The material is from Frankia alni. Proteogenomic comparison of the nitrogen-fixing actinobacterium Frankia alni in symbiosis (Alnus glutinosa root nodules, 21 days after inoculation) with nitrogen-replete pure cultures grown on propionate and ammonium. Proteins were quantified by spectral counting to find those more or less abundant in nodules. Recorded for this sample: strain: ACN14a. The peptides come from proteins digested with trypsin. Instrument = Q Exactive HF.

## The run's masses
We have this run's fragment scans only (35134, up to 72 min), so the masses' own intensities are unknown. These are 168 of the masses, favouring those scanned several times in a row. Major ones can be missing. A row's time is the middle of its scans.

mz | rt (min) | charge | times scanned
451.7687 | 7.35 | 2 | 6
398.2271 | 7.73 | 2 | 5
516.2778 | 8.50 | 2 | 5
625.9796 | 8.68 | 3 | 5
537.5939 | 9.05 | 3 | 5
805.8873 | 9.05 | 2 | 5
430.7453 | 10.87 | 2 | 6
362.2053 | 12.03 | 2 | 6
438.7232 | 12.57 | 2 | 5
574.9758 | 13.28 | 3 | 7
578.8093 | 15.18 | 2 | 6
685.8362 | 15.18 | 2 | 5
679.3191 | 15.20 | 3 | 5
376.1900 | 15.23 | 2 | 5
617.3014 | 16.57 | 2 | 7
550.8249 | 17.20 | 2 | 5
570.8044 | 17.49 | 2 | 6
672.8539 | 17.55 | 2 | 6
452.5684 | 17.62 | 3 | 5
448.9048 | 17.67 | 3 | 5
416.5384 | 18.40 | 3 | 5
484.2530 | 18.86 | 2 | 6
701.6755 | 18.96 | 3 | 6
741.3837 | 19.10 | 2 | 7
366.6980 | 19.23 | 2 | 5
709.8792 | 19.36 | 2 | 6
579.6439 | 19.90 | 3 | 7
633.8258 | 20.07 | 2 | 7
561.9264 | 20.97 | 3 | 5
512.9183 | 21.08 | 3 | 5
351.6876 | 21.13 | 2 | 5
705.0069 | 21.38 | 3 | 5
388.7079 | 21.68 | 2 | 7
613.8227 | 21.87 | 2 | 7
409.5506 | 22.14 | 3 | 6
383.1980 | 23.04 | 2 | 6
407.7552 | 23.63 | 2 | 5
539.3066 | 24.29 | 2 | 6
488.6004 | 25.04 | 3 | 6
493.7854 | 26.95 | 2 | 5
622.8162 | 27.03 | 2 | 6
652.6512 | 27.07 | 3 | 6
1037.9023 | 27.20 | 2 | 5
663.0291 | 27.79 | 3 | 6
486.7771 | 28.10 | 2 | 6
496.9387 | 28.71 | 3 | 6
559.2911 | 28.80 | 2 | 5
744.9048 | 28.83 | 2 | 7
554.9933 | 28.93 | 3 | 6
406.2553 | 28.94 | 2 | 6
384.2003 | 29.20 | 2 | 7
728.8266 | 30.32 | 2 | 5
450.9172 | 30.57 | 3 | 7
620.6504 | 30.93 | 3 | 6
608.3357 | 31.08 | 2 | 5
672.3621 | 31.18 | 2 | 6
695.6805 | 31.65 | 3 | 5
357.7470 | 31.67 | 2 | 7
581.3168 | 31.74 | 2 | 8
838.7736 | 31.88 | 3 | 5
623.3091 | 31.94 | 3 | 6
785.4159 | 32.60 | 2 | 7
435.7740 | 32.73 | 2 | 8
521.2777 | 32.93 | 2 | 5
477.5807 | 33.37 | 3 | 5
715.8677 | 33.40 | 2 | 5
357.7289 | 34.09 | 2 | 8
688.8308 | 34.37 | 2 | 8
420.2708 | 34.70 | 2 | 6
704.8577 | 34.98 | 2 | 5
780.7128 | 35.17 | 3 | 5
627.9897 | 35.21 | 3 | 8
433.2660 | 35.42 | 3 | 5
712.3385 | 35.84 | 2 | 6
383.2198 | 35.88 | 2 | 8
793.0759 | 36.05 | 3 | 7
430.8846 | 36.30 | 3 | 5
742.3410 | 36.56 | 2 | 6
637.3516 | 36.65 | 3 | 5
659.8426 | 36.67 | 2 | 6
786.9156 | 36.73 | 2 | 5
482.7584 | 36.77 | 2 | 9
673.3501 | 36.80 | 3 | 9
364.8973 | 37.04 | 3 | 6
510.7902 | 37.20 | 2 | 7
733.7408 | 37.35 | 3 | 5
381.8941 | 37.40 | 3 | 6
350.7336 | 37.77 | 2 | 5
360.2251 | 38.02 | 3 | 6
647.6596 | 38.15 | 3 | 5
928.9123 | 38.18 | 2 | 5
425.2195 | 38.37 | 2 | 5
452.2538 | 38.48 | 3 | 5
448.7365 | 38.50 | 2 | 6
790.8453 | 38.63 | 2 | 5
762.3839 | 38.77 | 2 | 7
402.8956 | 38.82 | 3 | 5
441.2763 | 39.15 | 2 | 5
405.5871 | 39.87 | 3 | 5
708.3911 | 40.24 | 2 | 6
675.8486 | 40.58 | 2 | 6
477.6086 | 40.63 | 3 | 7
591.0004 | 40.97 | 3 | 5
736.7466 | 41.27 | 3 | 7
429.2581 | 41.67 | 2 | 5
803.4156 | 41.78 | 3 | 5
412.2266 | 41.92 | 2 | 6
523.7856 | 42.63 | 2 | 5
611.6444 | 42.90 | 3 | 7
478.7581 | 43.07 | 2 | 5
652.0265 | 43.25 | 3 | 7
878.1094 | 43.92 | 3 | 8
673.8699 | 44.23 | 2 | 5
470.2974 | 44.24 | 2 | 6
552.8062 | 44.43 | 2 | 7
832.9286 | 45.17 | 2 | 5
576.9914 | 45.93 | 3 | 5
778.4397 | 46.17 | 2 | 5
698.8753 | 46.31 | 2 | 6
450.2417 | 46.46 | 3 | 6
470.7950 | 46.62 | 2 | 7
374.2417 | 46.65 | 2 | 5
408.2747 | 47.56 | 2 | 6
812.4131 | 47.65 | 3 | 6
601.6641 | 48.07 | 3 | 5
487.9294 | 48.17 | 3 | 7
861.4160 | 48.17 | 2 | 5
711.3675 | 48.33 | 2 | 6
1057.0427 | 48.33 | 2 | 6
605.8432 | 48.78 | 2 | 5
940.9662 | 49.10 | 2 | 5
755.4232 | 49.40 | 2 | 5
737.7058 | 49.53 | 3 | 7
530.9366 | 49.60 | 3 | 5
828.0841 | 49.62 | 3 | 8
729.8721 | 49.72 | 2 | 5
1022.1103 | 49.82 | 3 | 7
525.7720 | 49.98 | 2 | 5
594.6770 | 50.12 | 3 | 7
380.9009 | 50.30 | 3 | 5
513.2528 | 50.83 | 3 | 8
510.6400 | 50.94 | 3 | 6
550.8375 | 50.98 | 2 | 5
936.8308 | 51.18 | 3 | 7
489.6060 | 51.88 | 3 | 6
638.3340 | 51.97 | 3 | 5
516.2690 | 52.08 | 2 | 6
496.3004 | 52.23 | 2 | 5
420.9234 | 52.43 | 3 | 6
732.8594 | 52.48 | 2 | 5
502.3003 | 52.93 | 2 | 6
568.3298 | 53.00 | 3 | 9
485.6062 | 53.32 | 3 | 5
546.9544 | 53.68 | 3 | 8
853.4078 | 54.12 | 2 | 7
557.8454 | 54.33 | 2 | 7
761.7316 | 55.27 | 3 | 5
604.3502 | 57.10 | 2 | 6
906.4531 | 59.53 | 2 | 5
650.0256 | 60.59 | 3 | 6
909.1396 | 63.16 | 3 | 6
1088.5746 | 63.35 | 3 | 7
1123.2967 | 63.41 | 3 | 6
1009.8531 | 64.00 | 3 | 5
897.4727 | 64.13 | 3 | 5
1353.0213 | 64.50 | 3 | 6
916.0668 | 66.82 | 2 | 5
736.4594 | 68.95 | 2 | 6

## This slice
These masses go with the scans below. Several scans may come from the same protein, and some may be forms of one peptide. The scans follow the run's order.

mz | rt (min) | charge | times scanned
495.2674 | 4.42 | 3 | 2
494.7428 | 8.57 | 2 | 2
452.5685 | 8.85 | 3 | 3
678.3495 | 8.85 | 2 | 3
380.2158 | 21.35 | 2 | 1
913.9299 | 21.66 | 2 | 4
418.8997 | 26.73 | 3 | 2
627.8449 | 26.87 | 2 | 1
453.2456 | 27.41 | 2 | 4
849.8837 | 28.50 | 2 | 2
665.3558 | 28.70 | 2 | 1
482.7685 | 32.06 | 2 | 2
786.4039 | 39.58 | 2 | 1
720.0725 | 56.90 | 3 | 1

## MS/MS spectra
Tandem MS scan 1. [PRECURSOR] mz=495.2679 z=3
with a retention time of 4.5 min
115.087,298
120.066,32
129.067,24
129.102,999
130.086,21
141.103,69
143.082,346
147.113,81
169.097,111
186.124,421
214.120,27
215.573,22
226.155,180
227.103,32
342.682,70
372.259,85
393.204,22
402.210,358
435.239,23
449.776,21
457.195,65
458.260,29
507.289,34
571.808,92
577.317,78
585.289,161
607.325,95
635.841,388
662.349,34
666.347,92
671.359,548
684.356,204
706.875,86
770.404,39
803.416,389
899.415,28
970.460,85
Assignments: 115.087 (a2), 129.067 (AG internal), 129.102 (y1-H2O), 130.086 (y1-NH3), 141.103 (PA-CO internal), 143.082 (b2), 147.113 (y1), 169.097 (PA internal), 186.124 (a3), 214.120 (b3), 226.155 (PK internal), 372.259 (y3), 449.776 (y8++), 507.289 (y9++), 571.808 (y10++), 607.325 (y11++), 635.841 (y12++), 662.349 (y13-H2O++), 671.359 (y13++), 706.875 (y14++)
Sequence: AAAGAEDRPATTPKK (99%)

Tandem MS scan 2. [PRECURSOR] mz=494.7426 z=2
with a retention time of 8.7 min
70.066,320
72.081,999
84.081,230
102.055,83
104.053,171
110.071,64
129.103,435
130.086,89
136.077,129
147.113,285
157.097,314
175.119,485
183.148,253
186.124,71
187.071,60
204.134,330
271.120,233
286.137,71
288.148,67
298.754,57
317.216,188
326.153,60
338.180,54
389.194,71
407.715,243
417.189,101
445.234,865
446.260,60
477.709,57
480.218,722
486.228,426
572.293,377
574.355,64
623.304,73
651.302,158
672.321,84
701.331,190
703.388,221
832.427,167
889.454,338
Assignments: 70.066 (P immonium), 102.055 (E immonium), 104.053 (M immonium), 110.071 (H immonium), 136.077 (Y immonium), 175.119 (y1), 271.120 (b2-NH3), 288.148 (b2), 326.153 (b5++), 338.180 (y2), 389.194 (a3), 417.189 (b3), 486.228 (prec-NH3++), 572.293 (y4), 623.304 (a5), 651.302 (b5), 701.331 (y5)
Sequence: MREPHYR (85%)

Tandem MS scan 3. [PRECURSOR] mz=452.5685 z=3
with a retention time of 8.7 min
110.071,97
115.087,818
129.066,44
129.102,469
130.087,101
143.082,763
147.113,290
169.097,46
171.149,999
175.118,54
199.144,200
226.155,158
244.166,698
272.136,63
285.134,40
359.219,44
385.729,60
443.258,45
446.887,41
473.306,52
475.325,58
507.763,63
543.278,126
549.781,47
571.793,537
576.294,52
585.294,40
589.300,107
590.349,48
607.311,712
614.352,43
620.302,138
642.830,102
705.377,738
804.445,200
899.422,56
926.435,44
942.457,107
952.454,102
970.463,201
Relative to scan 1, the neutral mass is about 128.10 Da lighter. The peaks in common include scan 1's b2 and y1. Shifted by that mass, divided by the ion's charge: scan 1's y3 to 244.166 (y2 here), y8++ to 385.729 (y7++ here), y10++ to 507.763 (y9++ here), y11++ to 543.278 (y10++ here), y12++ to 571.793 (y11++ here).
Assignments: 115.087 (a2), 129.066 (AG internal), 129.102 (y1-H2O), 130.087 (y1-NH3), 143.082 (b2), 147.113 (y1), 169.097 (PA internal), 226.155 (y2-H2O), 244.166 (y2), 272.136 (DR internal), 385.729 (y7++), 507.763 (y9++), 543.278 (y10++), 571.793 (y11++), 607.311 (y12++), 614.352 (y6), 642.830 (y13++)
Sequence: AAAGAEDRPATTPK (99%)

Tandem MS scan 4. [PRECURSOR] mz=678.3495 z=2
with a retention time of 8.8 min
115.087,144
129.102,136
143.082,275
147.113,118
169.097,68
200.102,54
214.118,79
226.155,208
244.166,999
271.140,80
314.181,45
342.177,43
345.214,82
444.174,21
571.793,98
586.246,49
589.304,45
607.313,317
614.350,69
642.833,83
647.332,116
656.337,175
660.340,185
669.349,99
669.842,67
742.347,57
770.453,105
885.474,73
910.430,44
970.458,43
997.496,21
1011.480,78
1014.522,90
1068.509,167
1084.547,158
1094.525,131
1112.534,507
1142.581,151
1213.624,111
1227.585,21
The same neutral mass as scan 3, in a different charge state and at about the same time. Shared peaks include that scan's b2, y1, y2, y6, y11++, y12++ and y13++.
Assignments: 115.087 (a2), 129.102 (y1-H2O), 143.082 (b2), 147.113 (y1), 169.097 (PA internal), 200.102 (AAG internal), 214.118 (b3), 226.155 (y2-H2O), 244.166 (y2), 271.140 (b4), 314.181 (a5), 342.177 (b5), 345.214 (y3), 571.793 (y11++), 586.246 (b7), 607.313 (y12++), 614.350 (y6), 642.833 (y13++), 669.349 (prec-H2O++), 669.842 (prec-NH3++), 742.347 (b8), 770.453 (y7), 885.474 (y8), 910.430 (b10), 997.496 (y9-NH3), 1011.480 (b11), 1014.522 (y9), 1094.525 (b12-H2O), 1112.534 (b12), 1142.581 (y11), 1213.624 (y12)
Sequence: AAAGAEDRPATTPK (99%)

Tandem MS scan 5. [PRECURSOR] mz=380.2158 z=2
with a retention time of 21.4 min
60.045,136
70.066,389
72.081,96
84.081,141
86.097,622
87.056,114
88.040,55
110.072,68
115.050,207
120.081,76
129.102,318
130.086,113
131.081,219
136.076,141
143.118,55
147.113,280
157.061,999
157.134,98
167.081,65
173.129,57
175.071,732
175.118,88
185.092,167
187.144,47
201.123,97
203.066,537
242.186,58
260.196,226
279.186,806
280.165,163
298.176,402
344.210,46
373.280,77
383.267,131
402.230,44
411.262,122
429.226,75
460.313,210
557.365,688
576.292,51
Assignments: 60.045 (a1), 70.066 (P immonium), 84.081 (K-NH3 immonium), 86.097 (L/I immonium), 88.040 (D immonium), 129.102 (y1-H2O), 130.086 (y1-NH3), 147.113 (y1), 167.081 (PS-H2O internal), 173.129 (SI-CO internal), 175.071 (a2), 185.092 (PS internal), 201.123 (SI internal), 203.066 (b2), 242.186 (y2-H2O), 260.196 (y2), 279.186 (y5++), 280.165 (PSI-H2O internal), 298.176 (PSI internal), 373.280 (y3), 411.262 (PSII internal), 460.313 (y4), 557.365 (y5)
Sequence: SDPSIIK (98%)

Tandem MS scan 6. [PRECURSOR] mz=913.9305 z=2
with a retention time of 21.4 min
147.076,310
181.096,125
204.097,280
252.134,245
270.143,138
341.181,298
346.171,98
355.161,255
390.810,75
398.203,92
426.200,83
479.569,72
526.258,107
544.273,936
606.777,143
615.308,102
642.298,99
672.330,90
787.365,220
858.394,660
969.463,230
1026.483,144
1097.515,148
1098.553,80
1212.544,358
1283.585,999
Assignments: 147.076 (y1), 204.097 (y2), 252.134 (APT-H2O internal), 270.143 (APT internal), 341.181 (b4-NH3), 346.171 (y4), 355.161 (ADAP internal), 398.203 (PTAAG internal), 426.200 (PAADA internal), 526.258 (b6-H2O), 544.273 (b6), 606.777 (b14++), 615.308 (y7), 642.298 (b15++), 672.330 (b8), 858.394 (b10), 969.463 (y11), 1026.483 (b12), 1097.515 (b13), 1212.544 (b14), 1283.585 (b15)
Sequence: KAASADGADAPAADAPTAAGQ (99%)

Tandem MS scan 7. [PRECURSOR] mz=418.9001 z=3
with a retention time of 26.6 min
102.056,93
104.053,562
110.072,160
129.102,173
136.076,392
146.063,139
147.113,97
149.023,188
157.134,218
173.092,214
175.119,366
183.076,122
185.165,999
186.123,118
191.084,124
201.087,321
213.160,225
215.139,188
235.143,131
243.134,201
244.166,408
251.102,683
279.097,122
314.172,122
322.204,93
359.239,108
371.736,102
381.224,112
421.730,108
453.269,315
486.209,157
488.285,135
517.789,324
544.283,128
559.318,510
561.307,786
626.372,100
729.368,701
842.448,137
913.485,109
Assignments: 102.056 (E immonium), 110.072 (H immonium), 129.102 (y1-H2O), 136.076 (Y immonium), 147.113 (y1), 185.165 (a2), 213.160 (b2), 244.166 (y2), 314.172 (IEA internal), 381.224 (y3), 421.730 (y7++), 486.209 (GQYH internal), 544.283 (y4), 729.368 (y6), 842.448 (y7), 913.485 (y8)
Sequence: VIEAIGQYHPK (99%)

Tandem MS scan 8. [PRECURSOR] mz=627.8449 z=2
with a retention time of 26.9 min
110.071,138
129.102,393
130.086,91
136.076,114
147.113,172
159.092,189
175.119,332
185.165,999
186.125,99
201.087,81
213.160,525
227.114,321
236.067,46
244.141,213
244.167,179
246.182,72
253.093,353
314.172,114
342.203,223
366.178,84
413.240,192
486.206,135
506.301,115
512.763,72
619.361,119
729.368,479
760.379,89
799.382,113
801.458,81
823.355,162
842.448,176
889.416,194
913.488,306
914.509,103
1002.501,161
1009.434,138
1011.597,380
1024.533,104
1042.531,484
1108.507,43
The same neutral mass as scan 7, at another charge and at about the same time. Recurring here: scan 7's b2, y1, y2, y6, y7 and y8.
Assignments: 110.071 (H immonium), 129.102 (y1-H2O), 130.086 (y1-NH3), 136.076 (Y immonium), 147.113 (y1), 185.165 (a2), 201.087 (EA internal), 213.160 (b2), 244.167 (y2), 314.172 (IEA internal), 342.203 (b3), 413.240 (b4), 486.206 (GQYH internal), 512.763 (y9-H2O++), 729.368 (y6), 842.448 (y7), 913.488 (y8), 1042.531 (y9)
Sequence: VIEAIGQYHPK (99%)
Probable second peptide in the scan: DHLEAAQEWR, 2+, precursor 627.80. Ions: 175.119 (y1), 253.093 (b2), 366.178 (b3), 760.379 (y6), 889.416 (y7), 1002.501 (y8)

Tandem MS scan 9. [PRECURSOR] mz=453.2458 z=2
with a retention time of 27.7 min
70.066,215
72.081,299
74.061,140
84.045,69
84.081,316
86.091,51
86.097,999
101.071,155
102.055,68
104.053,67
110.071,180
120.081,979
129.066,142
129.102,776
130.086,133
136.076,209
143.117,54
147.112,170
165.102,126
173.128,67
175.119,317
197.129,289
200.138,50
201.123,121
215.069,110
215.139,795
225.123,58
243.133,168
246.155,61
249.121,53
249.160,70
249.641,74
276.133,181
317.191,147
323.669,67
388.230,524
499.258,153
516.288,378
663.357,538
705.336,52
Assignments: 84.045 (E-H2O immonium), 86.097 (L/I immonium), 101.071 (Q immonium), 102.055 (a1), 120.081 (F immonium), 175.119 (y1), 215.139 (a2), 225.123 (b2-H2O), 243.133 (b2), 246.155 (y2), 276.133 (FQ internal), 317.191 (y3), 323.669 (y6-NH3++), 388.230 (y4), 499.258 (y5-NH3), 516.288 (y5), 663.357 (y6)
Sequence: EIFQAAAR (99%)

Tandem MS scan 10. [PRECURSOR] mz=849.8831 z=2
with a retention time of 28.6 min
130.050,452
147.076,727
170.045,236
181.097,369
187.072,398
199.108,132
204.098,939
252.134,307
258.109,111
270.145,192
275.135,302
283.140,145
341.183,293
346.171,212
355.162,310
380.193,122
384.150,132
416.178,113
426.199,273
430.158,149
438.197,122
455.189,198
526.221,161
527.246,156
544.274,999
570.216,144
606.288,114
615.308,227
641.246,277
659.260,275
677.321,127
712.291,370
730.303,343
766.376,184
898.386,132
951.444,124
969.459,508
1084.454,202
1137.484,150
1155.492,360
Compared with scan 6, this peptide measures about 128.09 Da lighter. The peaks in common include scan 6's y1, y2, y4, y7 and y11. Shifted by that mass: scan 6's b6 to 416.178 (b5 here), b10 to 730.303 (b9 here), b12 to 898.386 (b11 here), b14 to 1084.454 (b13 here), b15 to 1155.492 (b14 here).
Assignments: 130.050 (y1-NH3), 147.076 (y1), 181.097 (PT-H2O internal), 187.072 (y2-NH3), 199.108 (PT internal), 204.098 (y2), 252.134 (APT-H2O internal), 258.109 (y3-NH3), 270.145 (APT internal), 275.135 (y3), 283.140 (b4-H2O), 341.183 (APTA internal), 346.171 (y4), 355.162 (ADAP internal), 416.178 (b5), 426.199 (PAADA internal), 455.189 (b6-H2O), 526.221 (b7-H2O), 527.246 (y6-NH3), 544.274 (y6), 615.308 (y7), 641.246 (b8-H2O), 659.260 (b8), 712.291 (b9-H2O), 730.303 (b9), 898.386 (b11), 951.444 (y11-H2O), 969.459 (y11), 1084.454 (b13), 1137.484 (b14-H2O), 1155.492 (b14)
Sequence: AASADGADAPAADAPTAAGQ (99%)

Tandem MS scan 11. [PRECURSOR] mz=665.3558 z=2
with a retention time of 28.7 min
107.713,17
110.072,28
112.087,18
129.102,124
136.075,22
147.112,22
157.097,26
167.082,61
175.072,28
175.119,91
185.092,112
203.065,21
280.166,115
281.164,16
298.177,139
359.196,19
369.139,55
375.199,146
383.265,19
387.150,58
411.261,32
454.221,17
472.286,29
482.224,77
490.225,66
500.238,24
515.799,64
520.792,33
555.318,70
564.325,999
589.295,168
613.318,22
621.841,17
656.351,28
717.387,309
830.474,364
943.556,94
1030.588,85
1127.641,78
Against scan 5, the neutral mass is about 570.28 Da heavier. Recurring here: scan 5's b2. Shifted by that mass: that scan's y1 to 717.387 (y6 here), y2 to 830.474 (y7 here), y3 to 943.556 (y8 here), y4 to 1030.588 (y9 here), y5 to 1127.641 (y10 here).
Assignments: 112.087 (R-NH3 immonium), 157.097 (PS-CO internal), 167.082 (PS-H2O internal), 175.072 (a2), 175.119 (y1), 185.092 (PS internal), 203.065 (b2), 280.166 (PSI-H2O internal), 298.177 (PSI internal), 359.196 (y6++), 369.139 (b4-H2O), 375.199 (y3), 387.150 (b4), 411.261 (PSII internal), 472.286 (y8++), 482.224 (b5-H2O), 490.225 (y4), 500.238 (b5), 515.799 (y9++), 555.318 (y10-H2O++), 564.325 (y10++), 589.295 (y5), 613.318 (b6), 621.841 (y11++), 656.351 (prec-H2O++), 717.387 (y6), 830.474 (y7), 943.556 (y8), 1030.588 (y9), 1127.641 (y10)
Sequence: SDPSIIKVDAER (99%)

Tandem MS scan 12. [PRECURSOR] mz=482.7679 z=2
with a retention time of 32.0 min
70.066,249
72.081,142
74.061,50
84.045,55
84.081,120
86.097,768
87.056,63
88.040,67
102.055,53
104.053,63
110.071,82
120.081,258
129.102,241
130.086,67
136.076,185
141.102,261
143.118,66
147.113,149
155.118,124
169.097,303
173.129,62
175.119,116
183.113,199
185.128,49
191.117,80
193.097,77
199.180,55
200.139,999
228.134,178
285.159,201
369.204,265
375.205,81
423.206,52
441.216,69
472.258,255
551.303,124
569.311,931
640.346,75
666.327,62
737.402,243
Assignments: 70.066 (P immonium), 84.081 (K-NH3 immonium), 86.097 (L/I immonium), 87.056 (a1), 104.053 (M immonium), 129.102 (y1-H2O), 130.086 (y1-NH3), 141.102 (PA-CO internal), 147.113 (y1), 169.097 (PA internal), 200.139 (a2), 228.134 (b2), 285.159 (y5++), 369.204 (y7++), 375.205 (y3), 423.206 (PPPM internal), 472.258 (y4), 569.311 (y5), 640.346 (y6), 737.402 (y7)
Sequence: NLPAPPPMK (99%)

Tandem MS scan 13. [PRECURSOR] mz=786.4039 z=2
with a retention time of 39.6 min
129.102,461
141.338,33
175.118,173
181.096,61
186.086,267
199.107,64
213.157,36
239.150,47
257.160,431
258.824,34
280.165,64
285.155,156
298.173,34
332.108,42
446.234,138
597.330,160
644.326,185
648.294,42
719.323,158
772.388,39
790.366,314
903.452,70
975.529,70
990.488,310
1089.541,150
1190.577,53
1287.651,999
Assignments: 175.118 (y1), 181.096 (PT-H2O internal), 186.086 (b3), 199.107 (PT internal), 257.160 (a4), 280.165 (VPT-H2O internal), 285.155 (b4), 298.173 (VPT internal), 446.234 (y4), 644.326 (y13++), 648.294 (y6), 719.323 (y7), 790.366 (y8), 903.452 (y9), 990.488 (y10), 1089.541 (y11), 1190.577 (y12), 1287.651 (y13)
Sequence: GAGVPTVSIAASDAAER (99%)

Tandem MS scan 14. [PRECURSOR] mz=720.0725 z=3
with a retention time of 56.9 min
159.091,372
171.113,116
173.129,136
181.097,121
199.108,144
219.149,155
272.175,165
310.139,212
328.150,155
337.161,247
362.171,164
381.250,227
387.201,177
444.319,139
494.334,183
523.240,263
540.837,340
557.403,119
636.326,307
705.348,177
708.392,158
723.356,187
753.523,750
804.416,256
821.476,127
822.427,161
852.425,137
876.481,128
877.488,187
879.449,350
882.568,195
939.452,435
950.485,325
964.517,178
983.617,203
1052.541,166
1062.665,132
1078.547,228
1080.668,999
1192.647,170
Assignments: 159.091 (W immonium), 171.113 (PT-CO internal), 181.097 (PT-H2O internal), 199.108 (PT internal), 310.139 (PTE-H2O internal), 328.150 (PTE internal), 337.161 (b3), 381.250 (PVLA internal), 387.201 (WLS internal), 444.319 (y4), 494.334 (PVLAI internal), 523.240 (b4), 540.837 (y10++), 557.403 (y5), 636.326 (b5), 705.348 (b6-H2O), 723.356 (b6), 753.523 (y7), 804.416 (b7-H2O), 822.427 (b7), 879.449 (b8), 882.568 (y8), 950.485 (b9), 983.617 (y9), 1062.665 (y10-H2O), 1078.547 (b10), 1080.668 (y10)
Sequence: AQHWLSVGAQPTEPVLAILK (99%)

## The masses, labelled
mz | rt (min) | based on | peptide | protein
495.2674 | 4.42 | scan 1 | AAAGAEDRPATTPKK | rpsP
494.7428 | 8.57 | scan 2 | MREPHYR | rpsP
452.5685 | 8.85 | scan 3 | AAAGAEDRPATTPK | rpsP
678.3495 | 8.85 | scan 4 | AAAGAEDRPATTPK | rpsP
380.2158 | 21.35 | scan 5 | SDPSIIK | rpsP
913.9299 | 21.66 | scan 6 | KAASADGADAPAADAPTAAGQ | rpsP
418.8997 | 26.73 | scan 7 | VIEAIGQYHPK | rpsP
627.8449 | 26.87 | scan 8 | VIEAIGQYHPK | rpsP
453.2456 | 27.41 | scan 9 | EIFQAAAR | rpsP
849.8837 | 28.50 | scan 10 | AASADGADAPAADAPTAAGQ | rpsP
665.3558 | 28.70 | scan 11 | SDPSIIKVDAER | rpsP
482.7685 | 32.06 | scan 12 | NLPAPPPMK | rpsP
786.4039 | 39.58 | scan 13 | GAGVPTVSIAASDAAER | Oxidoreductase (Q0RNI2)
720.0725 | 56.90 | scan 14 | AQHWLSVGAQPTEPVLAILK | rpsP

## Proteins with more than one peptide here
- Scans 1, 2, 3, 4, 5, 6, 7, 8, 9, 10, 11, 12 and 14: 11 peptides of Small ribosomal subunit protein bS16 (rpsP, Q0RDP2). These scans cover residues 13-19, 33-75, 85-93, 103-125 and 128-148 of its 148 residues.